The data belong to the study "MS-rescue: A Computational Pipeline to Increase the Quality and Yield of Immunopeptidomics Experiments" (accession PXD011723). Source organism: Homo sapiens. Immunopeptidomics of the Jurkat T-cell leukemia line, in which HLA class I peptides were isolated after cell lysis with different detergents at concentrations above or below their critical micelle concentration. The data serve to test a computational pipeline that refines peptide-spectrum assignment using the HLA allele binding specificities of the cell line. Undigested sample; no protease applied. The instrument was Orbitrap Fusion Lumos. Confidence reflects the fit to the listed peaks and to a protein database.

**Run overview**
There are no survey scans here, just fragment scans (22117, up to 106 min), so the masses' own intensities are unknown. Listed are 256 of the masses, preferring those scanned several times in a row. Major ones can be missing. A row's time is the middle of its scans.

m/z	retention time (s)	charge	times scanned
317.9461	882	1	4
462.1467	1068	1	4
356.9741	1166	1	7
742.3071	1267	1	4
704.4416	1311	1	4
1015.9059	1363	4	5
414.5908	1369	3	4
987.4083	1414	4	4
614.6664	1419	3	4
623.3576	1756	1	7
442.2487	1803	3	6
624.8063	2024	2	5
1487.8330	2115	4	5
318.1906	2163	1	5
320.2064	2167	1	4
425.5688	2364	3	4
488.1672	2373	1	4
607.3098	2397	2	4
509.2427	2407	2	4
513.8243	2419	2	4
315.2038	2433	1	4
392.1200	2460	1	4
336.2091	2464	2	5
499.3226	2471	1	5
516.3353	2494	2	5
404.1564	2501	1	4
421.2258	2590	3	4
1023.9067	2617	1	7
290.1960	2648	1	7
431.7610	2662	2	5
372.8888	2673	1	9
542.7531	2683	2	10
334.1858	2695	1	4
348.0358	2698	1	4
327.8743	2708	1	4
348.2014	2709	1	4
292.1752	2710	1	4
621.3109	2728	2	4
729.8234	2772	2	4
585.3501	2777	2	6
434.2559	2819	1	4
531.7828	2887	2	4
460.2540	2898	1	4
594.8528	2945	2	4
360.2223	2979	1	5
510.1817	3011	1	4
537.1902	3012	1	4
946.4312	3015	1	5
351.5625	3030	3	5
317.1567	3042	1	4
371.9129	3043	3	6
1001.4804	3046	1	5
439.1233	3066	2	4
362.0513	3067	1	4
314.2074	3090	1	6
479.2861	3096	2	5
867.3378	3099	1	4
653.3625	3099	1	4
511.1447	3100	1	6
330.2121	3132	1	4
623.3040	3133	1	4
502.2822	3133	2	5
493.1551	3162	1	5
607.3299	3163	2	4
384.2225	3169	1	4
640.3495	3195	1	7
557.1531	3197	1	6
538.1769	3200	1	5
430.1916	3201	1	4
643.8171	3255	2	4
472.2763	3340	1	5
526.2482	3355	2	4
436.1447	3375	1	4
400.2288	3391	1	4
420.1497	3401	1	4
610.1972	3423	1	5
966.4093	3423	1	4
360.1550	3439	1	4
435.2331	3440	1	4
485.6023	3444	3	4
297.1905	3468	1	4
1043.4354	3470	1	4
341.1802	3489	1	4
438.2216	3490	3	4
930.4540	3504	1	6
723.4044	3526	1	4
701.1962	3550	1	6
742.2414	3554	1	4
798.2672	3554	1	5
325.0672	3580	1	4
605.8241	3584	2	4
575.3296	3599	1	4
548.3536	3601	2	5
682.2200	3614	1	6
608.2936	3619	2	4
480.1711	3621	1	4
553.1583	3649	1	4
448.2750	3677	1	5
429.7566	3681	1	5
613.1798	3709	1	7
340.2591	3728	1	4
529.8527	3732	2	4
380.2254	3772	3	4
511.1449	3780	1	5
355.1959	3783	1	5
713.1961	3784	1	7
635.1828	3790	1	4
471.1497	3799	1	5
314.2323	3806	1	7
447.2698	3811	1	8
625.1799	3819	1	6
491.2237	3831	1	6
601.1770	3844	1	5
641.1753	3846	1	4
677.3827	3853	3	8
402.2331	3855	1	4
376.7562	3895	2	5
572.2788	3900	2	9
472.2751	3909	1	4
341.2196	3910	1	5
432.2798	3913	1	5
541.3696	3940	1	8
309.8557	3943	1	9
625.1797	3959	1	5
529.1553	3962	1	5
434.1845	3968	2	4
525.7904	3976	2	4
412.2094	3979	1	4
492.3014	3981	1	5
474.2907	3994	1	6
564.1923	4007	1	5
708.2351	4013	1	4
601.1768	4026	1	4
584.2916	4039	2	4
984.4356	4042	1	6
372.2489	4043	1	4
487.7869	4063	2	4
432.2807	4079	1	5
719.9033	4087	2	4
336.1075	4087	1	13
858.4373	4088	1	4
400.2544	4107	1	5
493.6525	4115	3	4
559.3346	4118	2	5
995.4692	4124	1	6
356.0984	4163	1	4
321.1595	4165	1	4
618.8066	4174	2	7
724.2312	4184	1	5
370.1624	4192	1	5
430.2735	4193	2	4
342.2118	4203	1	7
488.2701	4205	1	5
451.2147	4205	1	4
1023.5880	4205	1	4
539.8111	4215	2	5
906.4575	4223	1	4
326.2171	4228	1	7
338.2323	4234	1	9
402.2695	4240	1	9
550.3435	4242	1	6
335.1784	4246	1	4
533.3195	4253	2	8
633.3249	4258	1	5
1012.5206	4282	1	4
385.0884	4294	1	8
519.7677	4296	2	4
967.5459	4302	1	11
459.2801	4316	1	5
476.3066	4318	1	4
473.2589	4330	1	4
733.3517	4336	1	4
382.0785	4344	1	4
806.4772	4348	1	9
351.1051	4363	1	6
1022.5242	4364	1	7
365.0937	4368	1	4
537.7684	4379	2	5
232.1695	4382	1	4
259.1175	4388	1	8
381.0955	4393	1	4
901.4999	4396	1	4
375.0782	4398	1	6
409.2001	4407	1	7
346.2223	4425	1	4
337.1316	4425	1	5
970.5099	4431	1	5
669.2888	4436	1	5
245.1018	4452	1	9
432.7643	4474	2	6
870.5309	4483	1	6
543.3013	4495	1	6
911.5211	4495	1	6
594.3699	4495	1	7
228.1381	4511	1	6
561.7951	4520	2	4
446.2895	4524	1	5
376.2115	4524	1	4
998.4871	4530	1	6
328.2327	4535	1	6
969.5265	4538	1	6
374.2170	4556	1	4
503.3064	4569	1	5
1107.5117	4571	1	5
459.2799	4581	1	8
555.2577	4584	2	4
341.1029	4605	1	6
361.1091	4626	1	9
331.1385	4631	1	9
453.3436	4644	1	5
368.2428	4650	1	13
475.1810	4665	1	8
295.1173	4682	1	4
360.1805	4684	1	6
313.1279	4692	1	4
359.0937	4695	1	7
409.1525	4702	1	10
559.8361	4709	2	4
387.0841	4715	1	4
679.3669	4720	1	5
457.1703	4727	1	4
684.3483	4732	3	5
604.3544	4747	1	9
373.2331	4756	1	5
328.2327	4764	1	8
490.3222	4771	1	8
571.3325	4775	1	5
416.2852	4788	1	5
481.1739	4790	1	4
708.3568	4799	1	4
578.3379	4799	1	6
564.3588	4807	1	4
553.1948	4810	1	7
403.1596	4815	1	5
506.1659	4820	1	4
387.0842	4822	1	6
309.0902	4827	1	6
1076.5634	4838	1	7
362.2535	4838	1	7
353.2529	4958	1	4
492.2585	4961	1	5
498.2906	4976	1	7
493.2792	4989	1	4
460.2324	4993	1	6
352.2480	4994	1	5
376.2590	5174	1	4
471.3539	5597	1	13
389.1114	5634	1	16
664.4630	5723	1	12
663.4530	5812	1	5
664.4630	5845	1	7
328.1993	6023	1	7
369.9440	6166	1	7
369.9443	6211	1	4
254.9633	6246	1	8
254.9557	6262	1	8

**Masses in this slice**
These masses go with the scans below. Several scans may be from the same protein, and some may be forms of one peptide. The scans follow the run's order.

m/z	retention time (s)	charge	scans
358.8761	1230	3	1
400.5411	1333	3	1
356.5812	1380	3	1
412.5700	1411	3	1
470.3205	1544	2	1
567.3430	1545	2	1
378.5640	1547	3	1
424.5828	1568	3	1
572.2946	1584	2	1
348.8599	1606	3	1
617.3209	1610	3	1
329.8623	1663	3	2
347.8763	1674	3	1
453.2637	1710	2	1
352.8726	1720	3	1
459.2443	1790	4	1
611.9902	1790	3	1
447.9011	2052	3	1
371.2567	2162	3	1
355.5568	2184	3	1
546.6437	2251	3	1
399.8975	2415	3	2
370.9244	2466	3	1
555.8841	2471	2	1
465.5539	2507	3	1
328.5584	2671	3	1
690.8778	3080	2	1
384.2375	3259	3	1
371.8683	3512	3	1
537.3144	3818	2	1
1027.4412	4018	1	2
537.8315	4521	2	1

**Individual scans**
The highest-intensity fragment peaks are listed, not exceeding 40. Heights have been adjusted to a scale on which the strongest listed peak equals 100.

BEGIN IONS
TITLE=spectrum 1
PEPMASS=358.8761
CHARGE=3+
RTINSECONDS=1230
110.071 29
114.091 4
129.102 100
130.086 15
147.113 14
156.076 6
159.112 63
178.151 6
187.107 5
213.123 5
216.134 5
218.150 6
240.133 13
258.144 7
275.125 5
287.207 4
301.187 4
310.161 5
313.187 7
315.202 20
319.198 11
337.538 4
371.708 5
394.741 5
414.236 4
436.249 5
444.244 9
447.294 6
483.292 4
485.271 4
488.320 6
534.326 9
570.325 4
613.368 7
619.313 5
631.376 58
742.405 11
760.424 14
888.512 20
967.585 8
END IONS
Annotated peaks:
129.102  y1-H2O
130.086  y1-NH3
147.113  y1
159.112  a2
187.107  b2
216.134  internal SK
218.150  y2
240.133  internal KE-H2O
258.144  internal KE
287.207  a3
301.187  y3-H2O
313.187  internal PSK
315.202  b3
319.198  y3
371.708  y7-H2O++
414.236  internal PSKT
436.249  y8-NH3++
444.244  b4
447.294  y4
485.271  internal PSKTA
534.326  y5
613.368  y6-H2O
631.376  y6
742.405  y7-H2O
760.424  y7
888.512  y8
Call: SVKEPSKTAK, secure
From: Centrosomal protein of 78 kDa (CEP78, Q5JTW2)

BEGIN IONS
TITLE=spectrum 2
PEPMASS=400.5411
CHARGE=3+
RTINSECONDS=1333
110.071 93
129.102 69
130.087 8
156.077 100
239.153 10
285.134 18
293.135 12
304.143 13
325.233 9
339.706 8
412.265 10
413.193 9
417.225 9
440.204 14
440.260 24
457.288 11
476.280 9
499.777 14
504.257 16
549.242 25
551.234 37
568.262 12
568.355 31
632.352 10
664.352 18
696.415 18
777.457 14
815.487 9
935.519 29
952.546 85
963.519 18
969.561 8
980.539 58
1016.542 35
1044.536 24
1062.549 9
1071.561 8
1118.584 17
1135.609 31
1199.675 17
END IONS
Annotated peaks:
110.071  imm. H
156.077  y1
293.135  y2
304.143  b2
413.193  internal QFH
417.225  b3
440.204  y3
440.260  b4-CH4SO
504.257  b4
551.234  y4-NH3
568.262  y4
568.355  b5-CH4SO
632.352  b5
696.415  b6-CH4SO
980.539  b8-CH4SO
1016.542  a8
1044.536  b8
Call: RM[Oxidation]ISKQFHH, secure
From: Eukaryotic translation initiation factor 3 subunit C-like protein (EIF3CL, B5ME19) (or a close relative)

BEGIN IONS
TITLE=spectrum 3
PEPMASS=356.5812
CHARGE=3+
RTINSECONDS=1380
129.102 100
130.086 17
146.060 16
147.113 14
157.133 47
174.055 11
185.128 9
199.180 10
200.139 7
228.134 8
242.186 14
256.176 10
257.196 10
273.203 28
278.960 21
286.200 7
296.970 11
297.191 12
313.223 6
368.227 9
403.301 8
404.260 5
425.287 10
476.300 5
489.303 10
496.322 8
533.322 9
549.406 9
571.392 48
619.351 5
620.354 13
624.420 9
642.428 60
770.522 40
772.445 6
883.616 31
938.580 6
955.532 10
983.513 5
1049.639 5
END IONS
Annotated peaks:
129.102  y1-H2O
130.086  y1-NH3
147.113  y1
157.133  a2
185.128  b2
200.139  internal KA
242.186  internal LK
257.196  y2-H2O
286.200  y5++
297.191  internal KAP
313.223  internal LKA
368.227  internal KAPA
403.301  y3
425.287  internal PAKK
571.392  y5
642.428  y6
770.522  y7
883.616  y8
Call: ALLKAPAKKK, secure
From: Leydig cell tumor 10 kDa protein homolog (C19orf53, Q9UNZ5)

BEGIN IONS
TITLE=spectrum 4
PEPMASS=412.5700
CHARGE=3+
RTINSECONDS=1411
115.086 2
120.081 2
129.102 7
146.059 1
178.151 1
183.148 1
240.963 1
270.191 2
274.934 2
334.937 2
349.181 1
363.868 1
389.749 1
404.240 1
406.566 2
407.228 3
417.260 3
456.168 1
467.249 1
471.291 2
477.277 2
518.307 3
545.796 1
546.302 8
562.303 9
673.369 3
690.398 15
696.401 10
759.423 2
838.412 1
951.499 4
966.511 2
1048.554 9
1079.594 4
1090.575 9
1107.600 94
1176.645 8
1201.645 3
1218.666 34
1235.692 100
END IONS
Annotated peaks:
120.081  imm. F
129.102  y1-H2O
270.191  b2
406.566  p-H2O+++
417.260  b3
467.249  b8++
477.277  y4
518.307  a4
546.302  b4
673.369  y6-NH3
690.398  y6
759.423  b6
966.511  y8
1079.594  y9
1235.692  p
Call: RLFEGRSSRK, probable
From: Poly(ADP-ribose) glycohydrolase (PARG, Q86W56)

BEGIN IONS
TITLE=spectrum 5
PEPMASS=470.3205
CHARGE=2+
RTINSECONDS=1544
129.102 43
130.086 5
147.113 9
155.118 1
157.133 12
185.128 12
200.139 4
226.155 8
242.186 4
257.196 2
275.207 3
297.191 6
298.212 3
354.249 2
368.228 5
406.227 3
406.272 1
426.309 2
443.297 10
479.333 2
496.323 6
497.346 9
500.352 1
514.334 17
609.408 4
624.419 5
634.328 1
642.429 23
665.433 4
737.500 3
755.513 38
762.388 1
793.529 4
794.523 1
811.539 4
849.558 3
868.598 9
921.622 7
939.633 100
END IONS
Compared with scan 3, this peptide measures about 128.10 Da lighter. The peaks in common include scan 3's b2 and y1. Shifted by that mass: scan 3's y3 to 275.207 (y2 here), y5 to 443.297 (y4 here), y6 to 514.334 (y5 here), y7 to 642.429 (y6 here), y8 to 755.513 (y7 here).
Annotated peaks:
129.102  y1-H2O
130.086  y1-NH3
147.113  y1
157.133  a2
185.128  b2
200.139  internal KA
242.186  internal LK
257.196  y2-H2O
275.207  y2
297.191  internal KAP
298.212  b3
368.228  internal KAPA
426.309  b4
443.297  y4
479.333  b5-H2O
497.346  b5
514.334  y5
642.429  y6
665.433  b7
755.513  y7
793.529  b8
868.598  y8
939.633  p
Call: ALLKAPAKK, secure
From: Leydig cell tumor 10 kDa protein homolog (C19orf53, Q9UNZ5)

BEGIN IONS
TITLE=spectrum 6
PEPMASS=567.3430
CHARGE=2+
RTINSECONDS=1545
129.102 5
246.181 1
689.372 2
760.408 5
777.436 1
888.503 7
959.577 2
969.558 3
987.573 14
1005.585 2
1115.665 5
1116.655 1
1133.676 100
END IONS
Annotated peaks:
129.102  y1-H2O
246.181  y2
689.372  b6
760.408  b7
888.503  b8
959.577  a9
969.558  b9-H2O
987.573  b9
1133.676  p
Call: RVFTGQAKVK, probable
From: tRNA (guanine(26)-N(2))-dimethyltransferase (TRMT1, Q9NXH9)

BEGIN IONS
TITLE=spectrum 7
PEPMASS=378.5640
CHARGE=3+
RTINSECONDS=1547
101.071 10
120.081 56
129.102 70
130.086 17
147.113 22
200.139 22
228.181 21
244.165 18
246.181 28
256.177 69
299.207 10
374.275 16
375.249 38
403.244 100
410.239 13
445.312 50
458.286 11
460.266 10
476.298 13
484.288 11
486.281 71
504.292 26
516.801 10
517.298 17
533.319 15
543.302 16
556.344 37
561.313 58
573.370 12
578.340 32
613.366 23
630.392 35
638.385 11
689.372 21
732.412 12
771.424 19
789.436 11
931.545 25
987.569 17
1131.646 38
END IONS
The same neutral mass as scan 6, in a different charge state and at about the same time. The peaks in common include scan 6's b6, b9 and y2.
Annotated peaks:
101.071  imm. Q
120.081  b2-NH3++
129.102  y1-H2O
130.086  y1-NH3
147.113  y1
200.139  internal AK
228.181  a2
246.181  y2
256.177  b2
299.207  internal AKV
374.275  y3
375.249  a3
403.244  b3
445.312  y4
476.298  a4
486.281  b4-H2O
504.292  b4
533.319  a5
543.302  b5-H2O
556.344  y5-NH3
561.313  b5
573.370  y5
613.366  y6-NH3
630.392  y6
689.372  b6
987.569  b9
Call: RVFTGQAKVK, secure
From: tRNA (guanine(26)-N(2))-dimethyltransferase (TRMT1, Q9NXH9)

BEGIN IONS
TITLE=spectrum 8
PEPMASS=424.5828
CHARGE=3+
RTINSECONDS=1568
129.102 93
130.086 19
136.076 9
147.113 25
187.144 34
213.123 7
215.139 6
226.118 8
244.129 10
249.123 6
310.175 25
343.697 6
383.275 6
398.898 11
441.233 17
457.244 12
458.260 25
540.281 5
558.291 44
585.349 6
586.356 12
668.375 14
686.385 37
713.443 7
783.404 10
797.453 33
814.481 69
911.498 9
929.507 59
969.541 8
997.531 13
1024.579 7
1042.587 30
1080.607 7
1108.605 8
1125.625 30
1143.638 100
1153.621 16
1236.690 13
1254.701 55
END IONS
Annotated peaks:
129.102  y1-H2O
130.086  y1-NH3
136.076  imm. Y
147.113  y1
187.144  internal TI-CO
213.123  b2-NH3
215.139  internal TI
244.129  internal DK
249.123  internal TF
310.175  y2
343.697  y5++
441.233  b4-NH3
457.244  y3
458.260  b4
540.281  y4-H2O
558.291  y4
586.356  b5
668.375  y5-H2O
686.385  y5
797.453  y6-NH3
814.481  y6
911.498  y7-H2O
929.507  y7
1024.579  y8-H2O
1042.587  y8
1108.605  b9-NH3
1125.625  b9
1143.638  y9
Call: KTIDKKTFYK, secure
From: Transcription initiation factor TFIID subunit 7 (TAF7, Q15545)

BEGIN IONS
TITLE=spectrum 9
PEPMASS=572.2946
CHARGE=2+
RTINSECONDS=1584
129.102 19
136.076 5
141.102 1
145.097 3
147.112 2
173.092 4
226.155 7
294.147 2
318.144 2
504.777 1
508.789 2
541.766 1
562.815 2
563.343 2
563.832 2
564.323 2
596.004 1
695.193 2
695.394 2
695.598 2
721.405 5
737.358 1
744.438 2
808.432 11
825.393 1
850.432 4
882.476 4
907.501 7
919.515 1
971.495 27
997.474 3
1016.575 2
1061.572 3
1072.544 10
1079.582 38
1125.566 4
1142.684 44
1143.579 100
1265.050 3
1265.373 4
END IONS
Annotated peaks:
129.102  y1-H2O
136.076  imm. Y
145.097  a2
147.112  y1
173.092  b2
294.147  y2
318.144  b3-H2O
721.405  y6
737.358  b7
744.438  y7-CH4SO
808.432  y7
850.432  b8
907.501  y8-CH4SO
971.495  y8
997.474  b9
1072.544  y9
1143.579  p
Call: ATYSGRTIM[Oxidation]K, secure
From: BCL-6 corepressor (BCOR, Q6W2J9)

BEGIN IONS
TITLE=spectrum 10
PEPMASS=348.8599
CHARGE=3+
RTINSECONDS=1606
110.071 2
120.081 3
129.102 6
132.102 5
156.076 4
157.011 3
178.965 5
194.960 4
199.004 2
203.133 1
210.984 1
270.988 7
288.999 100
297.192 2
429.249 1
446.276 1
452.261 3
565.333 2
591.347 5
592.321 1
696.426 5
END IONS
Annotated peaks:
110.071  imm. H
120.081  imm. F
156.076  y1
429.249  b4-NH3
446.276  b4
452.261  y4
592.321  y6-CH4SO
Call: KLFGM[Oxidation]PAKH, probable
From: Sodium bicarbonate cotransporter 3 (SLC4A7, Q9Y6M7) (or a close relative)

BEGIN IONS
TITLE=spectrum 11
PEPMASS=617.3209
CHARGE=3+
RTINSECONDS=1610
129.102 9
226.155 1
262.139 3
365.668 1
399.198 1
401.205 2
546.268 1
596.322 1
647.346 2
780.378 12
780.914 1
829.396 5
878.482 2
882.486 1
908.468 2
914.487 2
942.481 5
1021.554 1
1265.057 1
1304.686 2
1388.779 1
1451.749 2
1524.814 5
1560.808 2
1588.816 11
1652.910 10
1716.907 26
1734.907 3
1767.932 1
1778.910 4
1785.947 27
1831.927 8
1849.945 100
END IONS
Annotated peaks:
262.139  y2
365.668  b7++
399.198  y3
546.268  y4
780.378  y6
829.396  b8
878.482  b9-CH4SO
908.468  y7
914.487  a9
942.481  b9
1021.554  y8
1304.686  b12
1451.749  b13
1524.814  b14-CH4SO
1560.808  a14
1588.816  b14
1652.910  b15-CH4SO
1716.907  b15
1778.910  y15
1849.945  p
Call: APSRNGM[Oxidation]VLKPHFHKD, secure
From: Large ribosomal subunit protein eL13 (RPL13, P26373)

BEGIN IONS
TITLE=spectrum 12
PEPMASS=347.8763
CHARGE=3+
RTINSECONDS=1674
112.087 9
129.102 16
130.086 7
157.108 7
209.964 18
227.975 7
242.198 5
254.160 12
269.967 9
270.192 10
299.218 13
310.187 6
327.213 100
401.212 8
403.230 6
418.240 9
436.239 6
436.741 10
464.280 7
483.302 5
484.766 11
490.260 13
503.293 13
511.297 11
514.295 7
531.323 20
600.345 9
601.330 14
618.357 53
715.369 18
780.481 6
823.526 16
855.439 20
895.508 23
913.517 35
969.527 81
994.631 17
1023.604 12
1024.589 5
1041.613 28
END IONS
Annotated peaks:
112.087  imm. R-NH3
129.102  y1-H2O
130.086  y1-NH3
242.198  a2
270.192  b2
299.218  a3
310.187  b3-NH3
327.213  b3
401.212  y3-NH3
418.240  y3
483.302  a5
511.297  b5
514.295  y4-NH3
531.323  y4
600.345  y5-H2O
601.330  y5-NH3
618.357  y5
780.481  b7
895.508  b8
1041.613  p
Call: RLGPSLRDK, secure
From: Peroxisome proliferator-activated receptor gamma coactivator-related protein 1 (PPRC1, Q5VV67)

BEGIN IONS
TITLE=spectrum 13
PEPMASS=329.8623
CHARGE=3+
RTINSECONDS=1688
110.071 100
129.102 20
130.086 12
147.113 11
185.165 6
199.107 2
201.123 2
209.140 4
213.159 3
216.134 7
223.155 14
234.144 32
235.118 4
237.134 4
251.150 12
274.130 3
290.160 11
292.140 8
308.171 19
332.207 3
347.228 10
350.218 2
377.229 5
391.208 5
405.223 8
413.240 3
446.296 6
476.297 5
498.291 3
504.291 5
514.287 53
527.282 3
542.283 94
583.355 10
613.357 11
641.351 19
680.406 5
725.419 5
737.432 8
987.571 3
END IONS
Annotated peaks:
110.071  imm. H
129.102  y1-H2O
130.086  y1-NH3
147.113  y1
185.165  internal VI-CO
201.123  internal IS
209.140  internal HV-CO
213.159  internal VI
216.134  y2-H2O
223.155  a2
234.144  y2
235.118  internal PH
237.134  internal HV
251.150  b2
290.160  b3-H2O
292.140  internal GPH
308.171  b3
347.228  y3
350.218  internal HVI
377.229  a4
391.208  internal GPHV
405.223  b4
446.296  y4
514.287  a5
542.283  b5
583.355  y5
613.357  a6
641.351  b6
680.406  y6
737.432  y7
987.571  p
Call: HLGPHVISK, secure
From: Integrin alpha-4 (ITGA4, P13612)

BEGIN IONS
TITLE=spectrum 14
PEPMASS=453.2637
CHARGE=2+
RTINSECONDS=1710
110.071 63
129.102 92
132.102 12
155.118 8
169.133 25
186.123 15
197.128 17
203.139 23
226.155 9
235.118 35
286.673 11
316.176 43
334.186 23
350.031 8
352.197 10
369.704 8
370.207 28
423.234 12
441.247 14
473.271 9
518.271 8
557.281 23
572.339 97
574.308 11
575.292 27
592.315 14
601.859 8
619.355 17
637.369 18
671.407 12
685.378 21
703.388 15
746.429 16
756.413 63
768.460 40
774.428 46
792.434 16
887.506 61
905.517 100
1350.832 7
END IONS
Annotated peaks:
110.071  imm. H
132.102  y1
169.133  internal PV-CO
186.123  internal GK
197.128  internal PV
203.139  y2
235.118  b2
286.673  y6++
316.176  b3-H2O
334.186  b3
352.197  b7++
370.207  internal PSGK
441.247  internal PSGKA
518.271  b5
557.281  b6-H2O
572.339  y6
575.292  b6
671.407  y7
685.378  b7-H2O
703.388  b7
746.429  a8
756.413  b8-H2O
768.460  y8
774.428  b8
905.517  p
Call: HPVPSGKAL, secure
From: MHC class I polypeptide-related sequence B (MICB, Q29980)

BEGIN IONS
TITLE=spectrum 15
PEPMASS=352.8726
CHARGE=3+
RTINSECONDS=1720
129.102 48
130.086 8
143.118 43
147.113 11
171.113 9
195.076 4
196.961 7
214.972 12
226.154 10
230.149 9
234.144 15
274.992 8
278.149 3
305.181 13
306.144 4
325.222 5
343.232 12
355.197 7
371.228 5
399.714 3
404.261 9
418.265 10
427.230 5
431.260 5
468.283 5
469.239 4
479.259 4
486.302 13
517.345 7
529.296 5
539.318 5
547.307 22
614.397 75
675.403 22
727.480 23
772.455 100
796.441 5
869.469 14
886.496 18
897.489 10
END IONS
Annotated peaks:
129.102  y1-H2O
130.086  y1-NH3
143.118  a2
147.113  y1
171.113  b2
226.154  internal PK
234.144  y2
305.181  y3
355.197  internal PKE
371.228  internal KEI
418.265  y4
468.283  internal PKEI
469.239  internal NPKE
529.296  y5-H2O
539.318  internal PKEIA
547.307  y5
675.403  y6
772.455  y7
869.469  y8-NH3
886.496  y8
Call: AVNPKEIASK, secure
From: Structural maintenance of chromosomes protein 4 (SMC4, Q9NTJ3)

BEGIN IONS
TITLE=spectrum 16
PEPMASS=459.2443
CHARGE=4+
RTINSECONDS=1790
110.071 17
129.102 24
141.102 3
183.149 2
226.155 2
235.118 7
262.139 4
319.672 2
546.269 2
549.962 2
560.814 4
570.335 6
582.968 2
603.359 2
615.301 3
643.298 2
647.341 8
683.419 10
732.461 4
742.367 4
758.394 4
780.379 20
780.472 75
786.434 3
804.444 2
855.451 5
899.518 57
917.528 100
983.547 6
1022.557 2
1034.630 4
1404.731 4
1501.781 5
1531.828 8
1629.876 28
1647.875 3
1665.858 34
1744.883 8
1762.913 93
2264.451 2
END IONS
Against scan 11, the neutral mass is about 15.99 Da lighter. Recurring here: scan 11's y2, y4 and y6. Shifted by that mass: scan 11's y15 to 1762.913.
Annotated peaks:
110.071  imm. H
141.102  a2
262.139  y2
546.269  y4
560.814  y9++
643.298  internal PSRNGM
647.341  internal PHFHK
780.379  y6
1404.731  y12-H2O
1665.858  y14
1744.883  y15-H2O
1762.913  y15
Call: APSRNGMVLKPHFHKD, probable
From: Large ribosomal subunit protein eL13 (RPL13, P26373)

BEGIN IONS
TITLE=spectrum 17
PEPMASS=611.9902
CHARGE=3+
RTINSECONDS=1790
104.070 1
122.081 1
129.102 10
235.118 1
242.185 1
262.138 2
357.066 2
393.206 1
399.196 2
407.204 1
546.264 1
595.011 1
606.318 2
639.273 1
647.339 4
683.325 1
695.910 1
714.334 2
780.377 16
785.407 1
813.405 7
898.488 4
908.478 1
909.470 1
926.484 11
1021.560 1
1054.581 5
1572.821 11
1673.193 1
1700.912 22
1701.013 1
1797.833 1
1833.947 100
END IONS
The same neutral mass as scan 16, in a different charge state and at about the same time. The peaks in common include that scan's y2, y4 and y6.
Annotated peaks:
262.138  y2
399.196  y3
407.204  b8++
546.264  y4
606.318  p-NH3+++
647.339  internal PHFHK
683.325  y5
714.334  b7
780.377  y6
785.407  a8
813.405  b8
898.488  a9
908.478  y7
909.470  b9-NH3
926.484  b9
1021.560  y8
1054.581  b10
1572.821  b14
1700.912  b15
1833.947  p
Call: APSRNGMVLKPHFHKD, secure
From: Large ribosomal subunit protein eL13 (RPL13, P26373)

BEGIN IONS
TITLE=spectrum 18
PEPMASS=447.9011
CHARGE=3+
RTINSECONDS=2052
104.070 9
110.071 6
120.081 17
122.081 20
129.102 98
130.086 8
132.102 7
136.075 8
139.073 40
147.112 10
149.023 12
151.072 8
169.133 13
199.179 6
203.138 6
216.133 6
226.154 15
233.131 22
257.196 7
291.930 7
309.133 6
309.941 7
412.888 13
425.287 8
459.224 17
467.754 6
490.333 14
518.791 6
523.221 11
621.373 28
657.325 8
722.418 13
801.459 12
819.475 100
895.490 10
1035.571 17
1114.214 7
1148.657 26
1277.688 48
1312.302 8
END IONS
Annotated peaks:
120.081  imm. F
129.102  y1-H2O
130.086  y1-NH3
147.112  y1
233.131  a2
257.196  y2-H2O
459.224  b4-CH4SO
467.754  y8++
490.333  y4
523.221  b4
621.373  y5
657.325  b6-CH4SO
722.418  y6
801.459  y7-H2O
819.475  y7
Call: M[Oxidation]IFDPTMSKKK, secure
From: Eukaryotic translation initiation factor 2 subunit 2 (EIF2S2, P20042)

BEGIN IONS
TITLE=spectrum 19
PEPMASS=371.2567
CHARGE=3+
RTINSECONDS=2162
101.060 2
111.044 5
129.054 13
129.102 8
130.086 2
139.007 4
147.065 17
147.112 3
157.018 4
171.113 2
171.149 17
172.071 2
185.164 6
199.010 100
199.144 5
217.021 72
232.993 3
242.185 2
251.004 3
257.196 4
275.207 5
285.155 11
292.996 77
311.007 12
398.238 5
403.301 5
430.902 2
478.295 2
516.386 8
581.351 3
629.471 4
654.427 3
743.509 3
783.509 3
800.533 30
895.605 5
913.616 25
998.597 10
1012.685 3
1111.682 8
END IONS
Annotated peaks:
129.102  y1-H2O
130.086  y1-NH3
147.112  y1
171.149  a2
199.144  b2
257.196  y2-H2O
275.207  y2
285.155  internal LGN
398.238  internal LGNI
403.301  y3
516.386  y4
629.471  y5
743.509  y6
783.509  y7-NH3
800.533  y7
913.616  y8
1012.685  y9
Call: VVLGNIIKKK, secure
From: Voltage-gated potassium channel subunit beta-2 (KCNAB2, Q13303)

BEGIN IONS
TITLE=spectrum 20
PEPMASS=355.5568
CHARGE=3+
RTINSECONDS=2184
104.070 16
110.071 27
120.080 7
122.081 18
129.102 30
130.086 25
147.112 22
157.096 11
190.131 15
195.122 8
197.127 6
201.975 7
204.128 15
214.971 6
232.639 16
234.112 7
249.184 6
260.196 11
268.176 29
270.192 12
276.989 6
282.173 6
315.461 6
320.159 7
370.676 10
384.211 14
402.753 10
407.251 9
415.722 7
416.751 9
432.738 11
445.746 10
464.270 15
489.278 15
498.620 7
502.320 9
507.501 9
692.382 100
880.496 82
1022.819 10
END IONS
Annotated peaks:
110.071  imm. H
129.102  y1-H2O
130.086  y1-NH3
147.112  y1
157.096  internal GV
195.122  b3-H2O++
204.128  b3++
232.639  b4++
260.196  y2
270.192  b2
282.173  b5++
407.251  b3
464.270  b4
502.320  y4
692.382  b6
Call: RLHGVELLK, secure
From: Transient receptor potential cation channel subfamily M member 7 (TRPM7, Q96QT4)

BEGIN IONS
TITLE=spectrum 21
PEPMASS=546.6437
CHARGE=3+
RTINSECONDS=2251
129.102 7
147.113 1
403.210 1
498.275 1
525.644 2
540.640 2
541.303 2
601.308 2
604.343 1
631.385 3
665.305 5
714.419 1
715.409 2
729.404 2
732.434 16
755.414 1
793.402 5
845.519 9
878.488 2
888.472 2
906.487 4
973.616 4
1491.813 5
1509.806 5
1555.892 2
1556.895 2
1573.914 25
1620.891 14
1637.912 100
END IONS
Annotated peaks:
129.102  y1-H2O
147.113  y1
403.210  b3
540.640  p-H2O+++
601.308  b5-CH4SO
631.385  y5
665.305  b5
714.419  y6-H2O
715.409  y6-NH3
729.404  b6-CH4SO
732.434  y6
793.402  b6
845.519  y7
878.488  a7
888.472  b7-H2O
906.487  b7
973.616  y8
1491.813  b12
1637.912  p
Call: RVM[Oxidation]FDKITSRIQK, secure
From: Ribonucleoside-diphosphate reductase large subunit (RRM1, P23921)

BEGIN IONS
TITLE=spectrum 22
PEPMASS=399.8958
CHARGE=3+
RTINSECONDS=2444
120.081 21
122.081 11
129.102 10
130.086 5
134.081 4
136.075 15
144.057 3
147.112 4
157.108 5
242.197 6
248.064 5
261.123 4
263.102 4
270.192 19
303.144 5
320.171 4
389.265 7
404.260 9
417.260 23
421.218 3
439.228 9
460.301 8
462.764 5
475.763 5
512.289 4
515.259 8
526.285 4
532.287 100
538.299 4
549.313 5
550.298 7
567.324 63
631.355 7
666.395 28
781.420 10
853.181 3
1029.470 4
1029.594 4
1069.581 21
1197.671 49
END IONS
Annotated peaks:
120.081  imm. F
129.102  y1-H2O
130.086  y1-NH3
136.075  imm. Y
147.112  y1
242.197  a2
263.102  internal FD
270.192  b2
320.171  internal YR
389.265  a3
404.260  y3
417.260  b3
421.218  internal YRT
475.763  b7++
512.289  y8-H2O++
515.259  b4-NH3
526.285  b8++
532.287  b4
549.313  y4-H2O
550.298  y4-NH3
567.324  y4
631.355  b5
666.395  y5
781.420  y6
1197.671  p
Call: RLFDVYRTK, secure
From: AMP deaminase 2 (AMPD2, Q01433)

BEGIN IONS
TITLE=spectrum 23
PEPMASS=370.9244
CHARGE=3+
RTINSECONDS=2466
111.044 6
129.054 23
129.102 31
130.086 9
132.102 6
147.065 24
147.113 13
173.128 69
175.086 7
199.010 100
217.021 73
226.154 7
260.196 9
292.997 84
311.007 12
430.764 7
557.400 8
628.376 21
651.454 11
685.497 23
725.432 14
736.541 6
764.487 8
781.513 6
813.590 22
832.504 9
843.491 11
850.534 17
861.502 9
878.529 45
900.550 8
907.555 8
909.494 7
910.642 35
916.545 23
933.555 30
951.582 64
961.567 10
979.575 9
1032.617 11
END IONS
Annotated peaks:
129.102  y1-H2O
130.086  y1-NH3
147.113  y1
173.128  a2
260.196  y2
557.400  y5
651.454  internal PKKLAL
685.497  y6
813.590  y7
910.642  y8
Call: SLPKKLALLK, secure
From: Leydig cell tumor 10 kDa protein homolog (C19orf53, Q9UNZ5)

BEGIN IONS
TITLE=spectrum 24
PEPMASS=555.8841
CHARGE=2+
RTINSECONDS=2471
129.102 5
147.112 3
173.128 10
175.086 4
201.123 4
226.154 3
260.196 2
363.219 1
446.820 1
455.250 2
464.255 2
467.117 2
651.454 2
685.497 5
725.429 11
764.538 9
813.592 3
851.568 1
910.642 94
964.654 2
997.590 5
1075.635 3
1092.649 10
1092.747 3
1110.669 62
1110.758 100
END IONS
Same neutral mass as scan 23, in a different charge state and at about the same time. The peaks in common include that scan's y1, y2, y6, y7 and y8.
Annotated peaks:
129.102  y1-H2O
147.112  y1
173.128  a2
201.123  b2
260.196  y2
651.454  internal PKKLAL
685.497  y6
813.592  y7
851.568  b8
910.642  y8
964.654  b9
1110.758  p
Call: SLPKKLALLK, secure
From: Leydig cell tumor 10 kDa protein homolog (C19orf53, Q9UNZ5)

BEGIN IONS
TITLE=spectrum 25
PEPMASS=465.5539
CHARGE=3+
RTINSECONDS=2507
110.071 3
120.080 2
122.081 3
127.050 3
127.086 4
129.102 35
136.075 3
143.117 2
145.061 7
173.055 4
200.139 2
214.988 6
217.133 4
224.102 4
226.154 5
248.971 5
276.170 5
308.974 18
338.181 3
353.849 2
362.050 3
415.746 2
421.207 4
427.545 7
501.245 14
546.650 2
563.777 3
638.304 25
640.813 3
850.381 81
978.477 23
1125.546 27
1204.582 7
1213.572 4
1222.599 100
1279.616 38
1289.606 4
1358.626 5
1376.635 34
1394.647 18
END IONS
Annotated peaks:
110.071  imm. H
120.080  imm. F
136.075  imm. Y
145.061  a2
173.055  b2
226.154  internal KP
276.170  internal FK
338.181  y2
501.245  y3
638.304  y4
850.381  y6
978.477  y7
1125.546  y8
1204.582  y9-H2O
1213.572  b10
1222.599  y9
1279.616  y10
1394.647  p
Call: DGPFKPDHYRY, secure
From: Adenosylhomocysteinase (AHCY, P23526)

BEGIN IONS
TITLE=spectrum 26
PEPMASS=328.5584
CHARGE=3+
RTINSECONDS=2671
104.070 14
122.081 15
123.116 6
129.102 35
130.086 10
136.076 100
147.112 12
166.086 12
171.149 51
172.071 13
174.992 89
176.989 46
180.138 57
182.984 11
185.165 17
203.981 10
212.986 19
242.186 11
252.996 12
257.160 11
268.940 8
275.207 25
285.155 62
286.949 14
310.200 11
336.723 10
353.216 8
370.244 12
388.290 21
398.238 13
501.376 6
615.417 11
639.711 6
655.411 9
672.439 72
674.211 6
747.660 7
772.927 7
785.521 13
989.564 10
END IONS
Compared with scan 19, the neutral mass is about 128.09 Da lighter. Shared peaks include that scan's y1 and y2. Moved by the same mass: that scan's y4 to 388.290 (y3 here), y5 to 501.376 (y4 here), y6 to 615.417 (y5 here), y7 to 672.439 (y6 here), y8 to 785.521 (y7 here).
Annotated peaks:
129.102  y1-H2O
130.086  y1-NH3
147.112  y1
171.149  a2
275.207  y2
285.155  internal LGN
336.723  y6++
388.290  y3
398.238  internal LGNI
501.376  y4
615.417  y5
655.411  y6-NH3
672.439  y6
785.521  y7
Call: VVLGNIIKK, secure
From: Voltage-gated potassium channel subunit beta-2 (KCNAB2, Q13303)

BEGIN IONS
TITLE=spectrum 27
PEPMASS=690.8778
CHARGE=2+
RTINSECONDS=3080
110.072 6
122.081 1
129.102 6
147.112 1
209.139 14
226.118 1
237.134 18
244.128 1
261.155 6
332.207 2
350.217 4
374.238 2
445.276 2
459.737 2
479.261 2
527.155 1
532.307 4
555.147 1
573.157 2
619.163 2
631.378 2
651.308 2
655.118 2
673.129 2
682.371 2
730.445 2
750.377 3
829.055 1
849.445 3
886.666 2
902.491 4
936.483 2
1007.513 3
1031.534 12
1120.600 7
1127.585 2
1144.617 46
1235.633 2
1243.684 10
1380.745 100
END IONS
Annotated peaks:
110.072  imm. H
129.102  y1-H2O
147.112  y1
209.139  a2
237.134  b2
244.128  y2-NH3
261.155  y2
332.207  b3-H2O
350.217  b3
374.238  y3
445.276  y4
459.737  b9-H2O++
479.261  b4
532.307  y5
631.378  y6
651.308  b6
730.445  y7
750.377  b7
849.445  b8
902.491  y9
936.483  b9
1007.513  b10
1031.534  y10
1120.600  b11
1127.585  y11-NH3
1144.617  y11
1243.684  y12
1380.745  p
Call: HVIEGDVVSALNK, secure
From: LIM and senescent cell antigen-like-containing domain protein 2 (LIMS2, Q7Z4I7)

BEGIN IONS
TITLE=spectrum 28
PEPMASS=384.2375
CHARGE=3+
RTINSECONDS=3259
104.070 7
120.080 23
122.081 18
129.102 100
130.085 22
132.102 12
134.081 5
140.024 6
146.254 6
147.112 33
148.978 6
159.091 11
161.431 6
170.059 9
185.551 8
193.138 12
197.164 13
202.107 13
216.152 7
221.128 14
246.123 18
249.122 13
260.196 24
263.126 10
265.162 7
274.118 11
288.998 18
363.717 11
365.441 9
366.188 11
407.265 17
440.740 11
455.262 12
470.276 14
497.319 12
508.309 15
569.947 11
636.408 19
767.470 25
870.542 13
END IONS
Annotated peaks:
120.080  imm. F
129.102  y1-H2O
130.085  y1-NH3
147.112  y1
159.091  imm. W
260.196  y2
363.717  b6-H2O++
407.265  y3
455.262  y7++
508.309  y4
636.408  y5
Call: KISWKTFLK, secure
From: THO complex subunit 1 (THOC1, Q96FV9)

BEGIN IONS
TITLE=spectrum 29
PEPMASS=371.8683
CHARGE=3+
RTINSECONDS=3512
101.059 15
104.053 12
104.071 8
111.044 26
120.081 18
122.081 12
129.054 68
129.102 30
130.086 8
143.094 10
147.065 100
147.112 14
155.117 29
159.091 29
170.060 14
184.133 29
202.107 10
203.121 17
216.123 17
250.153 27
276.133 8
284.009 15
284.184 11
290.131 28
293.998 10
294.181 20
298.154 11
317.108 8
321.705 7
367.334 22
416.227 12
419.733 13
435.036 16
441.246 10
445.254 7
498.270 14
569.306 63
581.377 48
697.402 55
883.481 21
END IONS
Annotated peaks:
104.053  imm. M
120.081  imm. F
129.102  y1-H2O
130.086  y1-NH3
147.112  y1
159.091  imm. W
203.121  a2
276.133  internal AGF
294.181  y2
441.246  y3
498.270  y4
569.306  y5
697.402  y6
883.481  y7
Call: VMWKAGFFK, secure
From: Integrin alpha-4 (ITGA4, P13612)

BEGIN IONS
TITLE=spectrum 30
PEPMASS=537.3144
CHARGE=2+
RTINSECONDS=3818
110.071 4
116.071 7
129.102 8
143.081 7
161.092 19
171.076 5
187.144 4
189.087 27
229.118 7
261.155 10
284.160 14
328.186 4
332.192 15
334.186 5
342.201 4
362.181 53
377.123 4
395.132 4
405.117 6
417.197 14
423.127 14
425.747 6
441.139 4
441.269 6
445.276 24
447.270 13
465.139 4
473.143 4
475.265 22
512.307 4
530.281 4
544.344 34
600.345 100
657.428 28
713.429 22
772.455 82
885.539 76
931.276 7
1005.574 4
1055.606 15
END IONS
Annotated peaks:
129.102  y1-H2O
161.092  a2
171.076  b2-H2O
189.087  b2
229.118  internal LD
261.155  y2
284.160  b3-H2O
328.186  internal DIV
332.192  y3
342.201  internal LDI
417.197  b4
441.269  internal LDIV
445.276  y4
530.281  b5
544.344  y5
657.428  y6
772.455  y7
885.539  y8
Call: STLDIVLANK, secure
From: Ribonucleoside-diphosphate reductase large subunit (RRM1, P23921)

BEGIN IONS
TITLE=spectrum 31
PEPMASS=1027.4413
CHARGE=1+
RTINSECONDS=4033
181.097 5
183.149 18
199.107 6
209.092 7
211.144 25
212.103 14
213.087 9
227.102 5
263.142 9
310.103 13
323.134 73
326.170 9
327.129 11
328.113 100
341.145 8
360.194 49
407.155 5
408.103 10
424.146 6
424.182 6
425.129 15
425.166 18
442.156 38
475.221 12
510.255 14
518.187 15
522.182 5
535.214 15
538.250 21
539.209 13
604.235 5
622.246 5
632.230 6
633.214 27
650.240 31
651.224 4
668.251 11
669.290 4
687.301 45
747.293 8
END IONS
Annotated peaks:
199.107  a2
227.102  b2
263.142  y2
326.170  internal DPL
327.129  internal NPD
328.113  internal PDD
341.145  b3
360.194  y3
424.182  internal PNPD
425.166  internal PDDP
442.156  internal NPDD
475.221  y4
535.214  b5-H2O
538.250  internal PDDPL
539.209  internal PNPDD
650.240  b6-H2O
651.224  b6-NH3
668.251  b6
669.290  y6-H2O
687.301  y6
747.293  b7-H2O
Call: EPNPDDPLM, secure
From: Ubiquitin-conjugating enzyme E2 T (UBE2T, Q9NPD8)

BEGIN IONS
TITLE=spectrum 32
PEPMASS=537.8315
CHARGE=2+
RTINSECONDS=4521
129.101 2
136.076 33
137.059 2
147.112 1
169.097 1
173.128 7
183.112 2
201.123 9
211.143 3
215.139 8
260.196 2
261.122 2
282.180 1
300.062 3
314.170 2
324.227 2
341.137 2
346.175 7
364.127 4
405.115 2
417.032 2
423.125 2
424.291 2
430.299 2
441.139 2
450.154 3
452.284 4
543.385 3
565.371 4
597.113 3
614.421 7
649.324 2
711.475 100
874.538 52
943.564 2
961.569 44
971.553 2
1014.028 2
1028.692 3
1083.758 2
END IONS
Annotated peaks:
129.101  y1-H2O
136.076  imm. Y
147.112  y1
169.097  internal PA
173.128  a2
183.112  b2-H2O
201.123  b2
260.196  y2
261.122  internal YP
282.180  internal PAL
346.175  b3-H2O
430.299  y4
452.284  internal PALGL
543.385  y5
565.371  internal PALGLL
614.421  y6
711.475  y7
874.538  y8
943.564  y9-H2O
961.569  y9
Call: ISYPALGLLK, secure
From: Cyclin-dependent kinase-like 1 (CDKL1, Q00532)

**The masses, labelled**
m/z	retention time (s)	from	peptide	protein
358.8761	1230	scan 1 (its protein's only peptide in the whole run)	SVKEPSKTAK	CEP78 (rests on one peptide)
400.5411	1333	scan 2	RM[Oxidation]ISKQFHH	EIF3CL (or a close relative)
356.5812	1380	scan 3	ALLKAPAKKK	C19orf53
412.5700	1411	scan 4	RLFEGRSSRK	PARG
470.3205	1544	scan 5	ALLKAPAKK	C19orf53
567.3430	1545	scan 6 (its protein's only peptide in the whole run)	RVFTGQAKVK	TRMT1 (rests on one peptide)
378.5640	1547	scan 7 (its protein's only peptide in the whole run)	RVFTGQAKVK	TRMT1 (rests on one peptide)
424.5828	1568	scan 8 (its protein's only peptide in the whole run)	KTIDKKTFYK	TAF7 (rests on one peptide)
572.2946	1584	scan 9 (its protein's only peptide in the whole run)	ATYSGRTIM[Oxidation]K	BCOR (rests on one peptide)
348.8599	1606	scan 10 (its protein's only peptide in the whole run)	KLFGM[Oxidation]PAKH	SLC4A7 (or a close relative) (rests on one peptide)
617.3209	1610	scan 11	APSRNGM[Oxidation]VLKPHFHKD	RPL13
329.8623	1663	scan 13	HLGPHVISK	ITGA4
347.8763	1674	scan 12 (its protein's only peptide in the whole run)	RLGPSLRDK	PPRC1 (rests on one peptide)
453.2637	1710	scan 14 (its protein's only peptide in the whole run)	HPVPSGKAL	MICB (rests on one peptide)
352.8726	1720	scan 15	AVNPKEIASK	SMC4
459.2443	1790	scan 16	APSRNGMVLKPHFHKD	RPL13
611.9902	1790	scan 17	APSRNGMVLKPHFHKD	RPL13
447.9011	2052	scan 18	M[Oxidation]IFDPTMSKKK	EIF2S2
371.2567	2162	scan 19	VVLGNIIKKK	KCNAB2
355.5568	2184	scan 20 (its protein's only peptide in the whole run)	RLHGVELLK	TRPM7 (rests on one peptide)
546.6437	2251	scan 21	RVM[Oxidation]FDKITSRIQK	RRM1
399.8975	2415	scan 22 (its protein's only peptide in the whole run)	RLFDVYRTK	AMPD2 (rests on one peptide)
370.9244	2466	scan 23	SLPKKLALLK	C19orf53
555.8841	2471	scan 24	SLPKKLALLK	C19orf53
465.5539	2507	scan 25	DGPFKPDHYRY	AHCY
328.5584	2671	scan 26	VVLGNIIKK	KCNAB2
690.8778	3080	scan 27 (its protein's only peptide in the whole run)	HVIEGDVVSALNK	LIMS2 (rests on one peptide)
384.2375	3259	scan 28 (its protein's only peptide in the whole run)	KISWKTFLK	THOC1 (rests on one peptide)
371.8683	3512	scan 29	VMWKAGFFK	ITGA4
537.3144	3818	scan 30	STLDIVLANK	RRM1
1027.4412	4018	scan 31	EPNPDDPLM	UBE2T
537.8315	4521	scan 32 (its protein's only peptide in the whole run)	ISYPALGLLK	CDKL1 (rests on one peptide)

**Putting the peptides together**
- Scans 3, 5, 23 and 24: 3 peptides of Leydig cell tumor 10 kDa protein homolog (C19orf53, Q9UNZ5). These scans cover residues 72-87 of its 99 residues.
- Scans 13 and 29: 2 peptides of Integrin alpha-4 (ITGA4, P13612). These scans cover residues 582-590 and 998-1006 of its 1032 residues.
- Scans 19 and 26: 2 peptides of Voltage-gated potassium channel subunit beta-2 (KCNAB2, Q13303). These scans cover residues 97-106 of its 367 residues.
- Scans 21 and 30: 2 peptides of Ribonucleoside-diphosphate reductase large subunit (RRM1, P23921). These scans cover residues 12-24 and 119-128 of its 792 residues.